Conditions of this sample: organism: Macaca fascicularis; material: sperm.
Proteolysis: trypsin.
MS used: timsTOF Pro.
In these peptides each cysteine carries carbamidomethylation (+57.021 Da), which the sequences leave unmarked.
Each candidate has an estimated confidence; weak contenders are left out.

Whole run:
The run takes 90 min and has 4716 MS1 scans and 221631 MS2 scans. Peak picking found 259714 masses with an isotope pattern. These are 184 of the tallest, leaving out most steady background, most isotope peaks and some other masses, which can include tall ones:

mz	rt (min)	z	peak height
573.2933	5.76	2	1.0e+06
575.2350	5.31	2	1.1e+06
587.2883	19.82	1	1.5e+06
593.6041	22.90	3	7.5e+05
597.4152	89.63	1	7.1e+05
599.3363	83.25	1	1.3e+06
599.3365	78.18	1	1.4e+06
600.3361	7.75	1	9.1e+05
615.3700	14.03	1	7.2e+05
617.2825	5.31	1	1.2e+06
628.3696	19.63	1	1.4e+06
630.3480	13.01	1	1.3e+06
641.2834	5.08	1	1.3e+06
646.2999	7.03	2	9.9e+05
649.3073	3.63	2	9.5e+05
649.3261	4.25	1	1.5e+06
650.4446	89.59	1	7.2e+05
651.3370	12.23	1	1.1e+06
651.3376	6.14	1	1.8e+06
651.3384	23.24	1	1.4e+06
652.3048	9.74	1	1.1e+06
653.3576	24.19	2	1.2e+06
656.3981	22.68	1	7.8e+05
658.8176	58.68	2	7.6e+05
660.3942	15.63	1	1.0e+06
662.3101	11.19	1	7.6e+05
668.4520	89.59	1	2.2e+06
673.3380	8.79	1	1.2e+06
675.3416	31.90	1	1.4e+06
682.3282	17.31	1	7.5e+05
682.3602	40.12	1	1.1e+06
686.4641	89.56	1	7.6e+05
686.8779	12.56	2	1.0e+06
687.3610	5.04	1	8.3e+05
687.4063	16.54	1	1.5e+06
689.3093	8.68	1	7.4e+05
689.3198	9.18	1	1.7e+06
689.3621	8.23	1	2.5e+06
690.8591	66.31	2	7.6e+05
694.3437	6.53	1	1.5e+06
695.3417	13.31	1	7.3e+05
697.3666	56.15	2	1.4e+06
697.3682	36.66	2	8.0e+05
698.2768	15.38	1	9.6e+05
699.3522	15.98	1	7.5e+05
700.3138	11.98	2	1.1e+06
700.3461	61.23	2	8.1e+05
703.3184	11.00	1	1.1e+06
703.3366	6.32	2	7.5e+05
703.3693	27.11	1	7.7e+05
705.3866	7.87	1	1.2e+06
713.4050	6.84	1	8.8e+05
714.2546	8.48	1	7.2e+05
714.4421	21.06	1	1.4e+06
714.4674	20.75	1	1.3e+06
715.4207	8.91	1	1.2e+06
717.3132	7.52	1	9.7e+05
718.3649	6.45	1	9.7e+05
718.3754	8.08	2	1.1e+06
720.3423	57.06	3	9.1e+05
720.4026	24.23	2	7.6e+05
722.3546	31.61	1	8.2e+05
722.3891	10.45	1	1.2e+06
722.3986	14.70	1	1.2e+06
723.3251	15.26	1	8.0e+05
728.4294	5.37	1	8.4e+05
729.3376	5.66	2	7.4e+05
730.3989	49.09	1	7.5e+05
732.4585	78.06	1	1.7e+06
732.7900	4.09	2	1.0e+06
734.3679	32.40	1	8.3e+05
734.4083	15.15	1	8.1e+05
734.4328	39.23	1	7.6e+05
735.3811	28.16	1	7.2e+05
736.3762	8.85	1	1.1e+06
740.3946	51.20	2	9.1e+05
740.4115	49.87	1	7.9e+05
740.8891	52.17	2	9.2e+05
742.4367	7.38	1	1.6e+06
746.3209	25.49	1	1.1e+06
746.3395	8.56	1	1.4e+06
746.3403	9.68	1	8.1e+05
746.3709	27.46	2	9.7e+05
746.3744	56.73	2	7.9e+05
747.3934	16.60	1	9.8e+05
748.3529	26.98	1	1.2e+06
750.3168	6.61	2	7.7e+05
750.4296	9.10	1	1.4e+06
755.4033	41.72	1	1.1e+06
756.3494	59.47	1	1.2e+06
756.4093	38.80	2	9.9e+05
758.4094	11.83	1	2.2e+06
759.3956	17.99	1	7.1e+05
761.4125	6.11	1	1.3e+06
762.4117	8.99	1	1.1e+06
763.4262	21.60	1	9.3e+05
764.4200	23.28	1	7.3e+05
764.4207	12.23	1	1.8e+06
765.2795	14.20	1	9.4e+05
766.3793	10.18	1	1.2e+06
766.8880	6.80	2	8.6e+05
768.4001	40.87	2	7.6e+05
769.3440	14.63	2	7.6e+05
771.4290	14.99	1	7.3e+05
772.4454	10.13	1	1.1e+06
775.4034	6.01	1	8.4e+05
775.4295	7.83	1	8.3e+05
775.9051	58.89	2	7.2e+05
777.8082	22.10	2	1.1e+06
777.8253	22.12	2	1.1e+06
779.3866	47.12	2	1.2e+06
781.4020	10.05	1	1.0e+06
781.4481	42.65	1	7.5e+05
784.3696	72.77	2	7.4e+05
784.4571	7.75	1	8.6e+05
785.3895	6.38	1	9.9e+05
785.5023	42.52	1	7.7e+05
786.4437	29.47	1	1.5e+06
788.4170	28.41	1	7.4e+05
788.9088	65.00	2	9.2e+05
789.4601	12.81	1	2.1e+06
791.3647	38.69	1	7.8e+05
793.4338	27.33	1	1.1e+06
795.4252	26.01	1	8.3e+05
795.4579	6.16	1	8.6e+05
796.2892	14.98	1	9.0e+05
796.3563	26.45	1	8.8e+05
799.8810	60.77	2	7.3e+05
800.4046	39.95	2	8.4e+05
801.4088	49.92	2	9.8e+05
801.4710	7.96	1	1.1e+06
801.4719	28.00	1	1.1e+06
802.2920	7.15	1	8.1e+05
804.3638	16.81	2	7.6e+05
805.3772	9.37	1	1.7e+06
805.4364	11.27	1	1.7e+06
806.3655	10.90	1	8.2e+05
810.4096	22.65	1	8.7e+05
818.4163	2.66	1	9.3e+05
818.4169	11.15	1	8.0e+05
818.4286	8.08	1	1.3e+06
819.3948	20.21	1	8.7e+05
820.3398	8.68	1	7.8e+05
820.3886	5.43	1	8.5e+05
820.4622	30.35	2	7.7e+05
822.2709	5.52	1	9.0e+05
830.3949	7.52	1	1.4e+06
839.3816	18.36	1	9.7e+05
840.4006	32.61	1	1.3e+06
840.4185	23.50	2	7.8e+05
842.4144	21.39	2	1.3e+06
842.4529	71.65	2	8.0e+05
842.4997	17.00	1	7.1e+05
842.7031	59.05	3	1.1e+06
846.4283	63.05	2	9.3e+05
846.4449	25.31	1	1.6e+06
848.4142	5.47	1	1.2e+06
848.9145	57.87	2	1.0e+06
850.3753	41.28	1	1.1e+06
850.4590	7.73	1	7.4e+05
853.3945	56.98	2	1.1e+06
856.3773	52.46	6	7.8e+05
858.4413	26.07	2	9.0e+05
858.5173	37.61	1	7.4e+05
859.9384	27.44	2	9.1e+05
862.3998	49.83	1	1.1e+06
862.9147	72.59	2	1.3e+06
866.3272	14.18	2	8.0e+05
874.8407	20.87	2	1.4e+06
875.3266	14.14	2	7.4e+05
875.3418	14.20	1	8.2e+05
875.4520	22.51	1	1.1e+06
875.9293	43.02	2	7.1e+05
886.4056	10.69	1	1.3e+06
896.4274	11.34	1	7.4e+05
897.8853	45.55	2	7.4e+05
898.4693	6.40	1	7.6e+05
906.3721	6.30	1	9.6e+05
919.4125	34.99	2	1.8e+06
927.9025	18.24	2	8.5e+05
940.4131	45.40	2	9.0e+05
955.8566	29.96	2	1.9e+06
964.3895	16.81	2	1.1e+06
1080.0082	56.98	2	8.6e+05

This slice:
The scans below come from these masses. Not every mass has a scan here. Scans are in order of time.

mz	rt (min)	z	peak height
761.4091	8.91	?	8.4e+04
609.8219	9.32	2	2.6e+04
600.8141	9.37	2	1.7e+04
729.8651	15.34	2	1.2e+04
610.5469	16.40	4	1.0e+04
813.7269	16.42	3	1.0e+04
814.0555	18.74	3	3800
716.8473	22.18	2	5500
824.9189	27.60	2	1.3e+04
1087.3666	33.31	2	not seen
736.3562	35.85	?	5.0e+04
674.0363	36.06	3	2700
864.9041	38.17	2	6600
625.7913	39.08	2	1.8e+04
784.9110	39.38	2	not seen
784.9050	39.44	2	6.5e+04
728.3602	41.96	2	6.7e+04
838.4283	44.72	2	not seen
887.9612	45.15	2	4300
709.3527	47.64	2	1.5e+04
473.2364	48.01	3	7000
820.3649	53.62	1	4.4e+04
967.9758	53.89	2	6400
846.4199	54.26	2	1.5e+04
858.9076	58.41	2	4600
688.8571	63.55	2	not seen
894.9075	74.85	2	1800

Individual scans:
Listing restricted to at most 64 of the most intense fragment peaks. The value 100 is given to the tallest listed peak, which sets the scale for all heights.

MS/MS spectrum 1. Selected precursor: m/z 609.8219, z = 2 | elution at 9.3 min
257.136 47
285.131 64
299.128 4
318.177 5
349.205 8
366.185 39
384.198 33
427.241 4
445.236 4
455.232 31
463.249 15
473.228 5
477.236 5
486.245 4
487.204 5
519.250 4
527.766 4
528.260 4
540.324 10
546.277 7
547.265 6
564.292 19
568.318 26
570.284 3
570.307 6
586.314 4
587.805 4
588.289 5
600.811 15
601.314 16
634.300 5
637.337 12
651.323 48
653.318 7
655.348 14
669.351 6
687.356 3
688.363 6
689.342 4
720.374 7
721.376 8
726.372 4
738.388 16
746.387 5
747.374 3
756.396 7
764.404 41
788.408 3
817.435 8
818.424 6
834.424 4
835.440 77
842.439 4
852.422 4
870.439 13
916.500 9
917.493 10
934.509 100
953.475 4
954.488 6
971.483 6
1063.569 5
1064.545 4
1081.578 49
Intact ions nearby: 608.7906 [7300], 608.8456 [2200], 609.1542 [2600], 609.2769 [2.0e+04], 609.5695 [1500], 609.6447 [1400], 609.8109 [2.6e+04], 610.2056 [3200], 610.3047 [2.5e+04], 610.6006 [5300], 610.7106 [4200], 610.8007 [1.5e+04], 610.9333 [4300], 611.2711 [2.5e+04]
Peptide call: HFVALSTNTTK
Match probability: 99%
Other candidates: -
Peak annotations:
a2 257.136
b2 285.131
internal FVA 318.177
y3 349.205
b3-H2O 366.185
b3 384.198
a4 427.241
y4-H2O 445.236
b4 455.232
y4 463.249
b9-H2O(2+) 477.236
b9(2+) 486.245
b10-H2O(2+) 527.766
b10-NH3(2+) 528.260
a5 540.324
y5-H2O 546.277
y5-NH3 547.265
y5 564.292
b5 568.318
precursor-H2O(2+) 600.811
precursor-NH3(2+) 601.314
y6-NH3 634.300
b6-H2O 637.337
y6 651.323
b6 655.348
b7-H2O 738.388
y7-H2O 746.387
y7-NH3 747.374
b7 756.396
y7 764.404
y8-H2O 817.435
y8-NH3 818.424
y8 835.440
a8 842.439
b8-H2O 852.422
b8 870.439
y9-H2O 916.500
y9-NH3 917.493
y9 934.509
b9-H2O 953.475
b9 971.483
y10-H2O 1063.569
y10-NH3 1064.545
y10 1081.578

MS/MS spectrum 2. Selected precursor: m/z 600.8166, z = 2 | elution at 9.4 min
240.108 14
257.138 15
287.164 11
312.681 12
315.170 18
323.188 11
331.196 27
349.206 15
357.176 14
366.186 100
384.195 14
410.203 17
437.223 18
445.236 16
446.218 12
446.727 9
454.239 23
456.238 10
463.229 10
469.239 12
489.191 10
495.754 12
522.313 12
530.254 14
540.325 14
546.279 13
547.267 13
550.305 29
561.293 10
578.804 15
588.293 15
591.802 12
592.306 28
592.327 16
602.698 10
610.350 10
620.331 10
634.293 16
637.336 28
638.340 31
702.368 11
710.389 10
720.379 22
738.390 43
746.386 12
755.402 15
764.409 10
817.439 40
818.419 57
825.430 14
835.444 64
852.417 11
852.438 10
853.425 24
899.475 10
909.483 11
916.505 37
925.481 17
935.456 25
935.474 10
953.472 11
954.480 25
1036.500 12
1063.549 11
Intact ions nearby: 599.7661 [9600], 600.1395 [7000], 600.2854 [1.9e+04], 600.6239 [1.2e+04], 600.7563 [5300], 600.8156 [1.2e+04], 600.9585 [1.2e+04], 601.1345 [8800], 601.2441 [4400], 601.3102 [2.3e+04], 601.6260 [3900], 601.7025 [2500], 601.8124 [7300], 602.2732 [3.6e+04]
Peptide call: no reliable match

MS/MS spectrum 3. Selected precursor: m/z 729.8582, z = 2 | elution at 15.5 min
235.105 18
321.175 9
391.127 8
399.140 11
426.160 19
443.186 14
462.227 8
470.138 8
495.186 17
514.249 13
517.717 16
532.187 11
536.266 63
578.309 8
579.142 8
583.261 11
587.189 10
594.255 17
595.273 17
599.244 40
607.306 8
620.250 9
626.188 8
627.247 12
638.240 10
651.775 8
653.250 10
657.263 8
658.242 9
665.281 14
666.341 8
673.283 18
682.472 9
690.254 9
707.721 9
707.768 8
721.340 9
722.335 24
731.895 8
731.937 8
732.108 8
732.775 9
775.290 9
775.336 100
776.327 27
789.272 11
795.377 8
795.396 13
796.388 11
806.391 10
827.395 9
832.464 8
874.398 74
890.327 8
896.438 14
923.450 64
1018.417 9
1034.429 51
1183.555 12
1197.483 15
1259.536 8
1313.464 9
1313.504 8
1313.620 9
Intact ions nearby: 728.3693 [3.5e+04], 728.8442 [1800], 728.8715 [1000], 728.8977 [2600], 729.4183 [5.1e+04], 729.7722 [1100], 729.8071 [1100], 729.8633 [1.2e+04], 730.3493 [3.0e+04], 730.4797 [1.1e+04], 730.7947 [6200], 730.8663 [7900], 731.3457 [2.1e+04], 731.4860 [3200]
Peptide call: RPPEDSIQPYEK
Match probability: 60%
Other candidates: -
Peak annotations:
b8(2+) 462.227
y4 536.266
b5 595.273
b6-NH3 665.281
precursor-NH3(2+) 721.340
b7 795.396
b8 923.450
b10 1183.555

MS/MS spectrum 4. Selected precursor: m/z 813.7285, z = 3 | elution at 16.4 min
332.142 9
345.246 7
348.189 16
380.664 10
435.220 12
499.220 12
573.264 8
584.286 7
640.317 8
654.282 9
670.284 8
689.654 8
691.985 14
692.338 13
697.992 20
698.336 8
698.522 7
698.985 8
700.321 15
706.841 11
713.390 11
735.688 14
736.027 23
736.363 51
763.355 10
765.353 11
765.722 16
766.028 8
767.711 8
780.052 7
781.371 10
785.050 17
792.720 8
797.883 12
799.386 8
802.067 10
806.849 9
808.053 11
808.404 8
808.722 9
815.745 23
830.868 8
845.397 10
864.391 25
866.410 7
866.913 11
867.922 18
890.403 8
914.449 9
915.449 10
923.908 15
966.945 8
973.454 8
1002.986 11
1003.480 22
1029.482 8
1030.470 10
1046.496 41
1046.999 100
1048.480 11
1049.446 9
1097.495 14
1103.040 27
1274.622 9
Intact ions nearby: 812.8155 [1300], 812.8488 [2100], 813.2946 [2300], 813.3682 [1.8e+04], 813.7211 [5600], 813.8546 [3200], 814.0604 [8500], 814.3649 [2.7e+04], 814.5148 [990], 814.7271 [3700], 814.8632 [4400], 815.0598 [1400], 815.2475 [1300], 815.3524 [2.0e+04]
Peptide call: SFISSSVHQTSLHNSDTEHVVK
Match probability: 90%
Other candidates: -
Peak annotations:
y3 345.246
b3 348.189
b4 435.220
b14(2+) 763.355
y14(2+) 797.883
precursor-NH3(3+) 808.053
b8 845.397
b16(2+) 864.391
y15(2+) 866.410
y15(2+) iso1 866.913
y8 914.449
y8 iso1 915.449
b9 973.454
y18(2+) 1002.986
y18(2+) iso1 1003.480
y19(2+) 1046.496
y19(2+) iso1 1046.999
b20(2+) 1097.495
y20(2+) 1103.040
b12 1274.622

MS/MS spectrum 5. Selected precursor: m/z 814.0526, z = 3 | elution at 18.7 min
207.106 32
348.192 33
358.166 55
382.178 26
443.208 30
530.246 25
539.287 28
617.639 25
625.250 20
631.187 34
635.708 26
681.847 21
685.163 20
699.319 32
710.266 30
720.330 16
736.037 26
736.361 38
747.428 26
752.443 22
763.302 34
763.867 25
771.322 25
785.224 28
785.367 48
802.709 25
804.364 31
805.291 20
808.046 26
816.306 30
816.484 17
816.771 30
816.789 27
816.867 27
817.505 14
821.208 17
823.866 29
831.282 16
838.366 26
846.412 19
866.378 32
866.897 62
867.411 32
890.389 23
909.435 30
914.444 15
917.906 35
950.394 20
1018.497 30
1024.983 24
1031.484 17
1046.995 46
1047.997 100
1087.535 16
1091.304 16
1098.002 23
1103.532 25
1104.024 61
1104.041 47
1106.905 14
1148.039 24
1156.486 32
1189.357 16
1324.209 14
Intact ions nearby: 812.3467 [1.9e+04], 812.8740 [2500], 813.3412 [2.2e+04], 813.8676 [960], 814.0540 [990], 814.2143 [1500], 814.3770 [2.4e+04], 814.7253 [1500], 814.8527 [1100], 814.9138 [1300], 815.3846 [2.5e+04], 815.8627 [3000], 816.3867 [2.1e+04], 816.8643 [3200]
Peptide call: not identified

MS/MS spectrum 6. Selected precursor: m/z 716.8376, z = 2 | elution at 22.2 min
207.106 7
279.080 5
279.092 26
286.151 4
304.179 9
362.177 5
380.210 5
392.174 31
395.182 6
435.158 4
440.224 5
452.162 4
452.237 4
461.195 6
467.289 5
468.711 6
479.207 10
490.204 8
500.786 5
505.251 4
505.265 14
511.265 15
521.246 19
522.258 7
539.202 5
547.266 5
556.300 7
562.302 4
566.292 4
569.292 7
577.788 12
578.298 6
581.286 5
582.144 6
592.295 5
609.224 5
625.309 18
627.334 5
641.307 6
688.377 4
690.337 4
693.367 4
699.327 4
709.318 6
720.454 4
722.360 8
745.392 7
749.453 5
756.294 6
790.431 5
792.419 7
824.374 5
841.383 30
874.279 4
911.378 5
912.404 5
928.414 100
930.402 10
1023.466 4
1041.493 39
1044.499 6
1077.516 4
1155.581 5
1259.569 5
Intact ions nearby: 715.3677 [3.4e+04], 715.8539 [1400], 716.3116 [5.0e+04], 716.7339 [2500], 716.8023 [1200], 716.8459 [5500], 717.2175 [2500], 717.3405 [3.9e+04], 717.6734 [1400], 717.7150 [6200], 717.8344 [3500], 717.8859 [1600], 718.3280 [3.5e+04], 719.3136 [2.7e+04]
Peptide call: YDILSSENAHQR
Match probability: 99%
Other candidates: -
Peak annotations:
b2 279.092
y2-NH3 286.151
b3 392.174
y3 440.224
b4 505.265
y4 511.265
y9(2+) 521.246
y10-NH3(2+) 569.292
y10(2+) 577.788
b5 592.295
y5 625.309
y7-NH3 824.374
y7 841.383
y8-NH3 911.378
y8 928.414
y9-H2O 1023.466
y9 1041.493

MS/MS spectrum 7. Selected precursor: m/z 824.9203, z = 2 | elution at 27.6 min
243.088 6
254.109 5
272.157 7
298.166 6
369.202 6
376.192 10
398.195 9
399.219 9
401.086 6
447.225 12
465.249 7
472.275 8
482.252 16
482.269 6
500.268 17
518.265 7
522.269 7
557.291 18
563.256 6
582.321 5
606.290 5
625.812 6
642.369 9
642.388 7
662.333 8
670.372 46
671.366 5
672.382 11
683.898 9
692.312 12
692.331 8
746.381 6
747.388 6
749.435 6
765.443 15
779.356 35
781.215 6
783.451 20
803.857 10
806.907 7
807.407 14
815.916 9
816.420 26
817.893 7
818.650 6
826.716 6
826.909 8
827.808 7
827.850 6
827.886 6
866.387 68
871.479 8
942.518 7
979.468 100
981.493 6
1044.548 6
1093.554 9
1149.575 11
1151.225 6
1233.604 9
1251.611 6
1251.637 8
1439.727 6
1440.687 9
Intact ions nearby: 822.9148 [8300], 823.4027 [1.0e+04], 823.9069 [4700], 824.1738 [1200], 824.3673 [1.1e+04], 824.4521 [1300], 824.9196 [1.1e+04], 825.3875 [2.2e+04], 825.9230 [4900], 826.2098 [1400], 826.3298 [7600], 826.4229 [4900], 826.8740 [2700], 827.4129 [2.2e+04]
Peptide call: PLSTTGILSSSSAASNR
Match probability: 99%
Other candidates: -
Peak annotations:
internal TGI 272.157
y3 376.192
b4 399.219
y4 447.225
a5 472.275
b5-H2O 482.252
b5 500.268
y5 518.265
b6 557.291
y13(2+) 625.812
b7 670.372
y7 692.331
b8-H2O 765.443
y8 779.356
b8 783.451
precursor-H2O(2+) 815.916
precursor-NH3(2+) 816.420
y9 866.387
y10 979.468
b11 1044.548
y12 1149.575
y13-NH3 1233.604

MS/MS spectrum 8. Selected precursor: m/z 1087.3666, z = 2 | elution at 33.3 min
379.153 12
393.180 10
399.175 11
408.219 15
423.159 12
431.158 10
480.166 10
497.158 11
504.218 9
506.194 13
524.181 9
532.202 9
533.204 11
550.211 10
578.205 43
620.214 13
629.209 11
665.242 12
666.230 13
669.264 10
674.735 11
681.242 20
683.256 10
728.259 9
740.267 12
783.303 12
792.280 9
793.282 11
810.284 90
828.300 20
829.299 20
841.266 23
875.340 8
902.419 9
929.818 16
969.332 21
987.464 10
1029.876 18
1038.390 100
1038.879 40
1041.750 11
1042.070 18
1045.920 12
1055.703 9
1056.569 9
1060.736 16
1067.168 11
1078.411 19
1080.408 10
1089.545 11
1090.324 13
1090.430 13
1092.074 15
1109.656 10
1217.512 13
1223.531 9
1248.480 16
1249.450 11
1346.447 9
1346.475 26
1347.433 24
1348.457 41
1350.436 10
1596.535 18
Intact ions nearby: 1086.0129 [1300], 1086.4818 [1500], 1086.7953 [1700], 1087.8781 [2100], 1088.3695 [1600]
Peptide call: DTTMESYPS[Phospho]LQCCEGCR
Match probability: 70%
Other candidates: -
Peak annotations:
b4-H2O 431.158
y8-NH3(2+) 533.204
b5 578.205
b6 665.242
internal PS[Phospho]LQC 666.230
y5 681.242
b7-H2O 810.284
b7 828.300
b7 iso1 829.299
y6 841.266
y7 969.332
y16(2+) 1029.876
precursor-H3PO4(2+) 1038.390
y10-H3PO4 1248.480
y10 1346.475
y12 1596.535

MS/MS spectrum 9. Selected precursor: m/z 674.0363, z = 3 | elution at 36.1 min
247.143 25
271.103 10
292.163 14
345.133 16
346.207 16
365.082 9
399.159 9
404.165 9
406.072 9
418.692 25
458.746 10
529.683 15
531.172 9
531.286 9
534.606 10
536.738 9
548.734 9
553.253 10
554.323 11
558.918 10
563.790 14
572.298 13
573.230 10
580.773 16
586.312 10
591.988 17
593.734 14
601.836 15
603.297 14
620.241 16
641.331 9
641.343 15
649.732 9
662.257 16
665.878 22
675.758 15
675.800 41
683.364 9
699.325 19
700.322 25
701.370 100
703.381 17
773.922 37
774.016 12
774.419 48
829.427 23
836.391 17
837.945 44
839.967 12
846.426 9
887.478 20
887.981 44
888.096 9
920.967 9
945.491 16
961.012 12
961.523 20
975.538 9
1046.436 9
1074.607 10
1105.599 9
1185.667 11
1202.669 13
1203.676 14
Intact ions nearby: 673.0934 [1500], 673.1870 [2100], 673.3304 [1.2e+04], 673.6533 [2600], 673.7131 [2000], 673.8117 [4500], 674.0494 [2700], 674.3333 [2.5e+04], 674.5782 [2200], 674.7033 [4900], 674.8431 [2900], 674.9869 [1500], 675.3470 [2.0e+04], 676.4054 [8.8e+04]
Peptide call: VFVQTDKPIYKPEQTVK
Match probability: 99%
Other candidates: -
Peak annotations:
b2 247.143
internal QTD 345.133
b3 346.207
y5-H2O 586.312
y15(3+) 591.988
y10(2+) 601.836
y11(2+) 665.878
y6-H2O 683.364
y6 701.370
y13(2+) 773.922
y13(2+) iso1 774.419
y14-NH3(2+) 829.427
y14(2+) 837.945
y15(2+) 887.478
b15(2+) 887.981
y16(2+) 961.012
y9 1105.599
y10-NH3 1185.667
y10 1202.669
y10 iso1 1203.676

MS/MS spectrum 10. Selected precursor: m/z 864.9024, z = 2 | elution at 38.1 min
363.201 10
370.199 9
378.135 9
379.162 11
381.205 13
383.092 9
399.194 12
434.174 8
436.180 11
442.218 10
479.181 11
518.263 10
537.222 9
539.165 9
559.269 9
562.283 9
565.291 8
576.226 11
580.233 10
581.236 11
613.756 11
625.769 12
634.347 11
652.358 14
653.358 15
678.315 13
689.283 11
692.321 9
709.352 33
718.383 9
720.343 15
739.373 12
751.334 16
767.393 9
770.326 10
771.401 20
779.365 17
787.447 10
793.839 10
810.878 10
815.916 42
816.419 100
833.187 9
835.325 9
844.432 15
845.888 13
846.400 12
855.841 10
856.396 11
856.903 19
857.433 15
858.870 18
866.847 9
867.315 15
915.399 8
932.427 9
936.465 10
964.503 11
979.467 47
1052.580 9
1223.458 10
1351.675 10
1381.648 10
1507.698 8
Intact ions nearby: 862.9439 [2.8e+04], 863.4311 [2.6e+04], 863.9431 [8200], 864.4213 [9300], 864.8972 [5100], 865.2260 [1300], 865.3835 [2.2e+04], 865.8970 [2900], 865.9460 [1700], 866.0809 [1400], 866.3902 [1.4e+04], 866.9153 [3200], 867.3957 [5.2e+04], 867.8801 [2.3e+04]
Against scan 7, this peptide measures about 79.96 Da heavier. Shared peaks include scan 7's y5, y7, y8 and y10. Moved by the same mass: that scan's b4 to 479.181, b5 to 580.233.
Peptide call: PLS[Phospho]TTGILSSSSAASNR
Match probability: 80%
Other candidates: PLSTT[Phospho]GILSSSSAASNR, probability 10%; PLST[Phospho]TGILSSSSAASNR, probability 5%
Positional isomers that this scan does not fully resolve.
Peak annotations for the first candidate:
b3 378.135
b4-H3PO4 381.205
b4 479.181
y5 518.263
b5 580.233
b7-H3PO4 652.358
y7 692.321
y15-NH3(2+) 751.334
y16-H3PO4(2+) 767.393
y8 779.365
precursor-H3PO4(2+) 815.916
precursor-NH3(2+) 856.396
precursor-NH3(2+) iso1 856.903
b9-H2O 932.427
y10 979.467
y14 1351.675

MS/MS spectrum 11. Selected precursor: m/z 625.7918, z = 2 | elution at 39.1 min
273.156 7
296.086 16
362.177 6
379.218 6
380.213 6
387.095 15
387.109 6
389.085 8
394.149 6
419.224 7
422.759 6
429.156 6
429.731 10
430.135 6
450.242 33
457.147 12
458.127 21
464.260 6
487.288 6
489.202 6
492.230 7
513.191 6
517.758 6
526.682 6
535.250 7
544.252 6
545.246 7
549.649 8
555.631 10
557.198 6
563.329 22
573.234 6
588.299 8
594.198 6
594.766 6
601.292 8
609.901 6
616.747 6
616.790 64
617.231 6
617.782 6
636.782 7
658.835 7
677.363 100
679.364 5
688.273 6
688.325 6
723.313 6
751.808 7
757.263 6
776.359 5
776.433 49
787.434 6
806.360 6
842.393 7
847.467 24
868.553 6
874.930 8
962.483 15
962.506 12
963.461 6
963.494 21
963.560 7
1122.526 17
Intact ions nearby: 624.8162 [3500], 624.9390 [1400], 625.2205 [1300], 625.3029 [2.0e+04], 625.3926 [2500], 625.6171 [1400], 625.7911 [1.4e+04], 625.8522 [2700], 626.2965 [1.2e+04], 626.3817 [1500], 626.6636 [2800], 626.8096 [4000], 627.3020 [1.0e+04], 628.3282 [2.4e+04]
Peptide call: QCDAVNLAFGR
Match probability: 99%
Other candidates: -
Peak annotations:
y3-NH3 362.177
y7-NH3(2+) 380.213
b3-NH3 387.095
y4 450.242
b4-H2O 457.147
b4-NH3 458.127
b5-NH3 557.198
y5 563.329
precursor-H2O(2+) 616.790
y6 677.363
b6 688.273
y7 776.433
y8 847.467
y9 962.506
y10 1122.526

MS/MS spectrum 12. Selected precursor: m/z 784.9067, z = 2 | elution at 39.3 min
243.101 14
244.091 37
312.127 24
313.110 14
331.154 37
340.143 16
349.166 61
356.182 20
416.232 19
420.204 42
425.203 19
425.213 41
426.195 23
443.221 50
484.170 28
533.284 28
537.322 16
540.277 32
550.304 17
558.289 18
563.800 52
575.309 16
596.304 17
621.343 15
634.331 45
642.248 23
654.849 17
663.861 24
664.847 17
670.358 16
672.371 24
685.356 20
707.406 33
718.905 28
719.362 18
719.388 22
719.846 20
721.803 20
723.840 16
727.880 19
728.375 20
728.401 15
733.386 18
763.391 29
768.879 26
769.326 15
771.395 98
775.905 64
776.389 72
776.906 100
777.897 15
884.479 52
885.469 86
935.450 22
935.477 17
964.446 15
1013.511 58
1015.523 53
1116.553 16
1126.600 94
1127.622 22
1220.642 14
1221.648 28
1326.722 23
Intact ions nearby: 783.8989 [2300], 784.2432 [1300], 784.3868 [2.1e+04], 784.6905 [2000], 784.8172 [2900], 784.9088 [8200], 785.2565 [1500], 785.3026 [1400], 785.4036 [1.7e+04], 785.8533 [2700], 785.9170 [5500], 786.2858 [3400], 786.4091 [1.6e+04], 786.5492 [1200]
Peptide call: NQSLLELHTLASDK
Match probability: 99%
Other candidates: -
Peak annotations:
b3-H2O 312.127
b3-NH3 313.110
y3-H2O 331.154
y3 349.166
y4 420.204
b4-H2O 425.213
b4-NH3 426.195
b4 443.221
y5 533.284
y10(2+) 563.800
b10(2+) 575.309
y6 634.331
y12-H2O(2+) 654.849
y12(2+) 663.861
b6 685.356
y13-NH3(2+) 719.388
y13(2+) 727.880
y13(2+) iso1 728.375
y7 771.395
precursor-H2O(2+) 775.905
precursor-NH3(2+) 776.389
y8 884.479
b8 935.477
y9 1013.511
y10 1126.600
b11 1220.642
y11-H2O 1221.648
y12 1326.722

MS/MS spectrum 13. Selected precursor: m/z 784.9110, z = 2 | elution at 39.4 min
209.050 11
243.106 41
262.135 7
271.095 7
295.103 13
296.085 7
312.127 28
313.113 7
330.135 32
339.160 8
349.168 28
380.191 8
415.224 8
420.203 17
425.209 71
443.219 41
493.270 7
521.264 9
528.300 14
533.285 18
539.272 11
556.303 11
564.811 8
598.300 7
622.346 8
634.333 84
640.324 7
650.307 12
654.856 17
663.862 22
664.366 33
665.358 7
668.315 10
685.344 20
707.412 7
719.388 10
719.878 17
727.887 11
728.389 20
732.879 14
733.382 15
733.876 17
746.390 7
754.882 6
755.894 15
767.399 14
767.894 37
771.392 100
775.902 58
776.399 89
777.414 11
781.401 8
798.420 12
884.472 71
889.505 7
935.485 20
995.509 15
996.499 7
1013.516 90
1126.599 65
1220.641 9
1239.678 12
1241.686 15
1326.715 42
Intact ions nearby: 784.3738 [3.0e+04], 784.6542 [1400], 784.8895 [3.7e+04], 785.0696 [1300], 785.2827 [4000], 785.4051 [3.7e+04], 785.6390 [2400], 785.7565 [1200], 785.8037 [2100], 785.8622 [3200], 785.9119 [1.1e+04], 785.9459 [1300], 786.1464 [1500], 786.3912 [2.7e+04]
The same precursor as scan 12 and at about the same time. The peaks in common include scan 12's y6, y7, y8, y9, y10, y12, y12(2+) and y13(2+).
Peptide call: NQSLLELHTLASDK
Match probability: 99%
Other candidates: -
Peak annotations:
b2 243.106
y2 262.135
b3-H2O 312.127
b3-NH3 313.113
b3 330.135
y3 349.168
internal ELH 380.191
a4 415.224
y4 420.203
b4-H2O 425.209
b4 443.219
internal LELH 493.270
y5 533.285
b5-NH3 539.272
b5 556.303
y6 634.333
y12-H2O(2+) 654.856
y12(2+) 663.862
y12(2+) iso1 664.366
b6-NH3 668.315
b6 685.344
y13(2+) 727.887
y7 771.392
precursor-H2O(2+) 775.902
precursor-NH3(2+) 776.399
b7-NH3 781.401
b7 798.420
y8 884.472
b8 935.485
y9-H2O 995.509
y9-NH3 996.499
y9 1013.516
y10 1126.599
b11 1220.641
y11 1239.678
y12 1326.715

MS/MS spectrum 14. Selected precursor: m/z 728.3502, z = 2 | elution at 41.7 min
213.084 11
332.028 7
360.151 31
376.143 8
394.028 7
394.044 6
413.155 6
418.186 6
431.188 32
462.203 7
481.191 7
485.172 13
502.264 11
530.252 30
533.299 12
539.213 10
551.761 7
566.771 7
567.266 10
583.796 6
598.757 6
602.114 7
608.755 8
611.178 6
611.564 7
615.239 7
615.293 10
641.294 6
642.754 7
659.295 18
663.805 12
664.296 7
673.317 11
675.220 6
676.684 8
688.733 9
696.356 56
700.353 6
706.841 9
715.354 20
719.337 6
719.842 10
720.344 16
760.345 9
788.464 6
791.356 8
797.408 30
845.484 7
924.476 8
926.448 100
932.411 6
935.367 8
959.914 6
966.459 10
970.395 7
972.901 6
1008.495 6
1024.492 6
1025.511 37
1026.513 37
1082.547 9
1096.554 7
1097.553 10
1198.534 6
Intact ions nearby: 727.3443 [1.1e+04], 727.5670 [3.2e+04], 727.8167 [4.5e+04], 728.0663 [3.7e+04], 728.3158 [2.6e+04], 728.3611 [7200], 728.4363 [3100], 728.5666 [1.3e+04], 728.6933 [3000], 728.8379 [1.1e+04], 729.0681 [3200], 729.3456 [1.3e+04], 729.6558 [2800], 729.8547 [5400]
Peptide call: PDFAVETYSAISR
Match probability: 99%
Other candidates: -
Peak annotations:
b2 213.084
b3 360.151
b4 431.188
internal ETYS 481.191
b5 530.252
y5 533.299
b6-H2O 641.294
b6 659.295
y6 696.356
precursor-H2O(2+) 719.337
precursor-NH3(2+) 719.842
precursor-NH3(2+) iso1 720.344
b7 760.345
y7 797.408
y8 926.448
y9-NH3 1008.495
y9 1025.511
y9 iso1 1026.513
y10 1096.554

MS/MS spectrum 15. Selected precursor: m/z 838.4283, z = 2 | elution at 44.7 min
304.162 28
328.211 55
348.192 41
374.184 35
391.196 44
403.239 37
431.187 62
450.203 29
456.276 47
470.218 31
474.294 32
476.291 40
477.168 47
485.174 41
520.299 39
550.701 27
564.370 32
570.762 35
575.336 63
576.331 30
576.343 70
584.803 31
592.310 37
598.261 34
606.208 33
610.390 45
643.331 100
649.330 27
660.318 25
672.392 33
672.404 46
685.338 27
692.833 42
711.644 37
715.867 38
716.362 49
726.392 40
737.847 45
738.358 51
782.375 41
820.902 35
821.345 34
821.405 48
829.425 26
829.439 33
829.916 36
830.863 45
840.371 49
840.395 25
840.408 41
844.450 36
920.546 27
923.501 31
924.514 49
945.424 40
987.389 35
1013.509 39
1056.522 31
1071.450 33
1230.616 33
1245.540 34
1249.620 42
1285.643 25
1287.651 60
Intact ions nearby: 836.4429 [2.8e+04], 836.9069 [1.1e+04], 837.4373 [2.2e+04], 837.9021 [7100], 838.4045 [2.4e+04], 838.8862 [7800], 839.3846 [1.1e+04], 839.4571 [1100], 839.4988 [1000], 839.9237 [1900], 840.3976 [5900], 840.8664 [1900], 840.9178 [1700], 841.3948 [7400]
Peptide call: no peptide assigned

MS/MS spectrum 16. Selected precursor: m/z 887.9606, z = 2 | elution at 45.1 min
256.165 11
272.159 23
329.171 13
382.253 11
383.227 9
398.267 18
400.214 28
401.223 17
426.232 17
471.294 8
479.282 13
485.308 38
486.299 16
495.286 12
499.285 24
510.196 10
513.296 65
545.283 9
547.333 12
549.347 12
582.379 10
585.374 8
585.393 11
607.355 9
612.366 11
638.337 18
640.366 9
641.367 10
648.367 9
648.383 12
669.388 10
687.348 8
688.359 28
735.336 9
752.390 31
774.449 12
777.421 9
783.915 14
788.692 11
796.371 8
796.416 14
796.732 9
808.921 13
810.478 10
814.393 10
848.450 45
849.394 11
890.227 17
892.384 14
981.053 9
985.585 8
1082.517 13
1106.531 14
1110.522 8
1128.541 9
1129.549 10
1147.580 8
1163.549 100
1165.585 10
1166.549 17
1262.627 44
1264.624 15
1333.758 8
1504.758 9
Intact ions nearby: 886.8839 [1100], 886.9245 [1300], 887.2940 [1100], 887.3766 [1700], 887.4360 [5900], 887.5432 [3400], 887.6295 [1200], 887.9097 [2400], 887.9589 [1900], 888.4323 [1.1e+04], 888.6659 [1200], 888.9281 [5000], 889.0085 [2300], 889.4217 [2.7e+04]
Peptide call: SAIAGLVGEEAETFRPK
Match probability: 99%
Other candidates: -
Peak annotations:
internal AIA 256.165
b3 272.159
y3-H2O 382.253
b5 400.214
internal FRP 401.223
a6 485.308
b6-H2O 495.286
b6 513.296
y4 547.333
b7 612.366
y5 648.383
b8 669.388
y12(2+) 688.359
y14(2+) 752.390
y6 777.421
y15(2+) 808.921
y7 848.450
y9 1106.531
y10 1163.549
y11 1262.627

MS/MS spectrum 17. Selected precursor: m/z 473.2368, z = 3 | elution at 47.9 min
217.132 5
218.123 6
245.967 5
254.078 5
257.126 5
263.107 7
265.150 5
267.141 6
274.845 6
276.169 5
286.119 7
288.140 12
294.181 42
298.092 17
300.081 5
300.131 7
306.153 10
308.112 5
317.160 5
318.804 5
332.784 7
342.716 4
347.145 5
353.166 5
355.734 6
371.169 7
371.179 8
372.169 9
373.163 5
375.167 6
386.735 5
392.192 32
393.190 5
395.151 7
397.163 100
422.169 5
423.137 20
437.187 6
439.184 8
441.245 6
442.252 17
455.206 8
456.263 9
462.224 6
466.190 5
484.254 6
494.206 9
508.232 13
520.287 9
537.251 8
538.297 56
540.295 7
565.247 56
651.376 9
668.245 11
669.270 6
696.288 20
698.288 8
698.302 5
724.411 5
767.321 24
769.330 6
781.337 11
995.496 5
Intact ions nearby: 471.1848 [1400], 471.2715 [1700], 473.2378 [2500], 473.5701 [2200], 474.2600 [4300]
Peptide call: VCHPAMALPFFK
Match probability: 99%
Other candidates: -
Peak annotations:
y2-H2O 276.169
y2 294.181
internal CH 298.092
internal HPA 306.153
internal PAMA 371.169
b7-H2O(2+) 375.167
internal PFF 392.192
b3 397.163
y3 441.245
internal PAMAL 484.254
b4 494.206
y4-H2O 520.287
a5 537.251
y4 538.297
b5 565.247
y5 651.376
b6 696.288
b7 767.321

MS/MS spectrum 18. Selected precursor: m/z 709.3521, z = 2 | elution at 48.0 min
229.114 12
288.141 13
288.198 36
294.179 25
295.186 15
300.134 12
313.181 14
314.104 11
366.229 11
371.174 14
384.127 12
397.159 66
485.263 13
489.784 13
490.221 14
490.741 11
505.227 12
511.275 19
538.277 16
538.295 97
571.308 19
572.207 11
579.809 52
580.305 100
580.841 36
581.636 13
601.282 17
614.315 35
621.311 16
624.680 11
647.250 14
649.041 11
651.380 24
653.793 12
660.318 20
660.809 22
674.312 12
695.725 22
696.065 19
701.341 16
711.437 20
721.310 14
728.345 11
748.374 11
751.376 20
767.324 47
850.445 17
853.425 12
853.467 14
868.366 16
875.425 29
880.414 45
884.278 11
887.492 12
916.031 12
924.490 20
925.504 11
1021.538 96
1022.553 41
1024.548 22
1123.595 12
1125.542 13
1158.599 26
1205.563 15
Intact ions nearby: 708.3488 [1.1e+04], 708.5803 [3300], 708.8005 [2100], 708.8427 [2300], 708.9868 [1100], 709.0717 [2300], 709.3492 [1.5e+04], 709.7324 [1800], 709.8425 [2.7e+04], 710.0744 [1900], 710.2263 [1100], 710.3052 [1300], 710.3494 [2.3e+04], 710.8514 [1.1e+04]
The same neutral mass as scan 17, in a different charge state and at about the same time. The peaks in common include that scan's b3, b7, y2, y4 and y5.
Peptide call: VCHPAMALPFFK
Match probability: 99%
Other candidates: -
Peak annotations:
y2 294.179
internal PAM 300.134
internal PAMA 371.174
b3 397.159
y9(2+) 511.275
y4 538.295
y10(2+) 579.809
y5 651.380
b7 767.324
y7 853.467
b8 880.414
y8 924.490
y9 1021.538
y10 1158.599

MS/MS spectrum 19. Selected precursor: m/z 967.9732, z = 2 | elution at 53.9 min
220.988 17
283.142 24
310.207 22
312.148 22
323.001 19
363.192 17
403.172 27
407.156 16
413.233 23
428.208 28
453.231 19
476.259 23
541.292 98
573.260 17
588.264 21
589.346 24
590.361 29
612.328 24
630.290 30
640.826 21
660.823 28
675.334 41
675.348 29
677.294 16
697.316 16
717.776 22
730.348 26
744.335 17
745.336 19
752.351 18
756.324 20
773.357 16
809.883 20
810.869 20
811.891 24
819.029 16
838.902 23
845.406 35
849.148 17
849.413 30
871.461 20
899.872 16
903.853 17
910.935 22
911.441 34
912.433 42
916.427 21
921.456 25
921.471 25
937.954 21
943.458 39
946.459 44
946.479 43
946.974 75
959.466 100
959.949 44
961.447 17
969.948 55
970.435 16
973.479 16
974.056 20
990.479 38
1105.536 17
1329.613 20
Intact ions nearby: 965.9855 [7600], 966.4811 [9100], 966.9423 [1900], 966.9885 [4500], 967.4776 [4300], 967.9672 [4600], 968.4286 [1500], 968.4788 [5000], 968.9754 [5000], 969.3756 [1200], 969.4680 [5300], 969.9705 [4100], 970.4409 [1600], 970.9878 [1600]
Peptide call: LQADIACK[Carbamyl]ANSMLLDTK
Match probability: 70%
Other candidates: LQADIACKANSMLLDTK[Carbamyl], probability 15%
Positional isomers that this scan does not fully resolve.
Peak annotations for the first candidate:
y3 363.192
internal ACK[Carbamyl] 403.172
b4 428.208
y4 476.259
b5 541.292
y5 589.346
b6 612.328
b13(2+) 730.348
y14(2+) 811.891
y15-NH3(2+) 838.902
y16(2+) 911.441
y8 921.471
b8 943.458
precursor-NH3(2+) 959.466

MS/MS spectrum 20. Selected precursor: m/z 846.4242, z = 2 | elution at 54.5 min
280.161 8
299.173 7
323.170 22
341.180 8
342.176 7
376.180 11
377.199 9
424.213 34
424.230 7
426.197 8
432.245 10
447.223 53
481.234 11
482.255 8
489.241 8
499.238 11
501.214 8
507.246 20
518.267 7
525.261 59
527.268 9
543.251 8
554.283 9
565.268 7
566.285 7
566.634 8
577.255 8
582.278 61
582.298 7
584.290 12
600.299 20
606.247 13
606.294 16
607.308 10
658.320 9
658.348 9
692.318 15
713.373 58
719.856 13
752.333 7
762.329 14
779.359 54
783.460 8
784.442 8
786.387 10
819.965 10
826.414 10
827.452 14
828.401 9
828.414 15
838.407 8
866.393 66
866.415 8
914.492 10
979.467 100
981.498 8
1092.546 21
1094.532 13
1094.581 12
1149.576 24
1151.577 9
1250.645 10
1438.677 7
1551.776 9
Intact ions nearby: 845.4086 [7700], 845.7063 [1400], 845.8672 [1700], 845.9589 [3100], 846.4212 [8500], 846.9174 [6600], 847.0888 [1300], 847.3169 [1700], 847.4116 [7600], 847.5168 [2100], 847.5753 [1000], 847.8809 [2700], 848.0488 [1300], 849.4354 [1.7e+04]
Compared with scan 7, this peptide measures about 43.01 Da heavier. Shared peaks include scan 7's y4, y5, y7, y8, y9, y10 and y12. Shifted by that mass: scan 7's b6 to 600.299, b7 to 713.373.
Peptide call: [Carbamyl]-PLSTTGILSSSSAASNR
Match probability: 90%
Other candidates: -
Peak annotations:
b3-H2O 323.170
b3 341.180
b4-H2O 424.213
y4 447.223
y10-H2O(2+) 481.234
y5 518.267
b5-H2O 525.261
y12-H2O(2+) 566.285
b6-H2O 582.298
b6 600.299
y7 692.318
b7 713.373
y15(2+) 719.856
y8-NH3 762.329
y8 779.359
y9 866.393
y10 979.467
y11 1092.546
y12 1149.576
y13 1250.645
y15 1438.677
y16 1551.776

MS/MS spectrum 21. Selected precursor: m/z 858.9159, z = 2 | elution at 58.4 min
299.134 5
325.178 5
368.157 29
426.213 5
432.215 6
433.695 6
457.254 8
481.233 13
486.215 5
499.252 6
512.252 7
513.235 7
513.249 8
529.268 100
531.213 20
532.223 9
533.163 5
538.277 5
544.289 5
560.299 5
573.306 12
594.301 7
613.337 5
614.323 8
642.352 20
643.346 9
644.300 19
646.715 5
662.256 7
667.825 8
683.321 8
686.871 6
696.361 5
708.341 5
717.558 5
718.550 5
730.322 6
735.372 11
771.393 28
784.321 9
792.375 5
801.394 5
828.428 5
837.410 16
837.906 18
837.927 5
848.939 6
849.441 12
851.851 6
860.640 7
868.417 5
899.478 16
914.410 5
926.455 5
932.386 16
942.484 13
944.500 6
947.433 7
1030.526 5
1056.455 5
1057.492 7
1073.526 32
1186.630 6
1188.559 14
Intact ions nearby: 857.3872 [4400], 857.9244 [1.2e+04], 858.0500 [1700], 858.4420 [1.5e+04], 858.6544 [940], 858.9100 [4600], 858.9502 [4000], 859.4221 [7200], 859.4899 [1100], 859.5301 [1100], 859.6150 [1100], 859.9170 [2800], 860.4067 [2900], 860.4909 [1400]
Peptide call: GFYYIMK[Carbamyl]ELPQER
Match probability: 90%
Other candidates: -
Peak annotations:
b3 368.157
y3 432.215
y4 529.268
b4 531.213
y5 642.352
b5 644.300
y6 771.393
y7 942.484
y8 1073.526
b9 1188.559

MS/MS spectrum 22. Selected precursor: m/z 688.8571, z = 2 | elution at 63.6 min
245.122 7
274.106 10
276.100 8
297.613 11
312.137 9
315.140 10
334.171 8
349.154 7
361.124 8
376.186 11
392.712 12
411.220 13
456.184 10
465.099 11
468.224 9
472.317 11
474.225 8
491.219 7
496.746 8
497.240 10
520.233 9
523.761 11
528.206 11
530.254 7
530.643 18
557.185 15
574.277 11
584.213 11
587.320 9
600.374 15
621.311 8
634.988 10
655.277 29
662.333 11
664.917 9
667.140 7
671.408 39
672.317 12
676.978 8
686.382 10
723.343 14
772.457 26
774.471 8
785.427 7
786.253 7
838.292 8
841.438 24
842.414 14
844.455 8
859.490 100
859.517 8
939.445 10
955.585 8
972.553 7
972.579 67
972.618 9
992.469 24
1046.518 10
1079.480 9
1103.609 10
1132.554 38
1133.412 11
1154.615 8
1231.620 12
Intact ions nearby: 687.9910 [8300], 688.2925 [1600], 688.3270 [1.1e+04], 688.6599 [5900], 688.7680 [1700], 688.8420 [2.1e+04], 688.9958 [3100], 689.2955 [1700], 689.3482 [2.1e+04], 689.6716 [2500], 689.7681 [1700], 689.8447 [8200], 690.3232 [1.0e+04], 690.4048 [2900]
Peptide call: DASMLSTAQALLR
Match probability: 99%
Other candidates: -
Peak annotations:
y4 472.317
y11-NH3(2+) 587.320
y5 600.374
y6 671.408
y7 772.457
y8 859.490
y9 972.579
y10 1103.609

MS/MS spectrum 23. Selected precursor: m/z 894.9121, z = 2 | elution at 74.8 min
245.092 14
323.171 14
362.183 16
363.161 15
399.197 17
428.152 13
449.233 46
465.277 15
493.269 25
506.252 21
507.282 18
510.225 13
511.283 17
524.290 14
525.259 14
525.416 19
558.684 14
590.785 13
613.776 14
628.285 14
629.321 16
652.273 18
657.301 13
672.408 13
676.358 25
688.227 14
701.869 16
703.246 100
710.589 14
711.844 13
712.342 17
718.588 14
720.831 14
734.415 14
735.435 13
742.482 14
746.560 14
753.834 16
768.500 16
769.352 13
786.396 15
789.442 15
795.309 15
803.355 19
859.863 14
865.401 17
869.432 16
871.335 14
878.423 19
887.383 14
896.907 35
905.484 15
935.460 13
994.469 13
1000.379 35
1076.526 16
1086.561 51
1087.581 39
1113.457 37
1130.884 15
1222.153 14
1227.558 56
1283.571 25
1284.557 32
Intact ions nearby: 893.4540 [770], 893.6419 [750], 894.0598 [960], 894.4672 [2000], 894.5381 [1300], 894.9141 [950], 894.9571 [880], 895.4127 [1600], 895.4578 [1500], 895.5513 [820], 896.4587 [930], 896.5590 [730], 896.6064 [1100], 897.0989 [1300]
Peptide call: STCPPCPAELLGGPSVF
Match probability: 85%
Other candidates: -
Peak annotations:
b4-H2O 428.152
y4 449.233
y5 506.252
y7 676.358
b6 703.246
y8 789.442
b8 871.335
b9 1000.379
y11 1086.561
b10 1113.457
b12 1283.571

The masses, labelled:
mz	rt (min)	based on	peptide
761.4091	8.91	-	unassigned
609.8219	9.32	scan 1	HFVALSTNTTK
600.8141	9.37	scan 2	unassigned
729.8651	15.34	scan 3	RPPEDSIQPYEK (uncertain)
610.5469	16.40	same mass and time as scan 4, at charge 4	SFISSSVHQTSLHNSDTEHVVK
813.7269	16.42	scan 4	SFISSSVHQTSLHNSDTEHVVK
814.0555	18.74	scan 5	unassigned
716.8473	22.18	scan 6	YDILSSENAHQR
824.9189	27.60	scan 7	PLSTTGILSSSSAASNR
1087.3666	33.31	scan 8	DTTMESYPS[Phospho]LQCCEGCR (uncertain)
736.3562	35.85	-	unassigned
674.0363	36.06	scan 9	VFVQTDKPIYKPEQTVK
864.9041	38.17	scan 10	PLS[Phospho]TTGILSSSSAASNR (site uncertain)
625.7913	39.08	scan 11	QCDAVNLAFGR
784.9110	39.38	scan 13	NQSLLELHTLASDK
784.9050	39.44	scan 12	NQSLLELHTLASDK
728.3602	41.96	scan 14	PDFAVETYSAISR
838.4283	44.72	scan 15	unassigned
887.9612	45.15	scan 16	SAIAGLVGEEAETFRPK
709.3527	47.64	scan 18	VCHPAMALPFFK
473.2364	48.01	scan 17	VCHPAMALPFFK
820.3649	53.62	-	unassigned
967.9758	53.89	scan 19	LQADIACK[Carbamyl]ANSMLLDTK (site uncertain)
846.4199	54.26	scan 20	[Carbamyl]-PLSTTGILSSSSAASNR
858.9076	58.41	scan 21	GFYYIMK[Carbamyl]ELPQER
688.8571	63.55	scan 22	DASMLSTAQALLR
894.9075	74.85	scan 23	STCPPCPAELLGGPSVF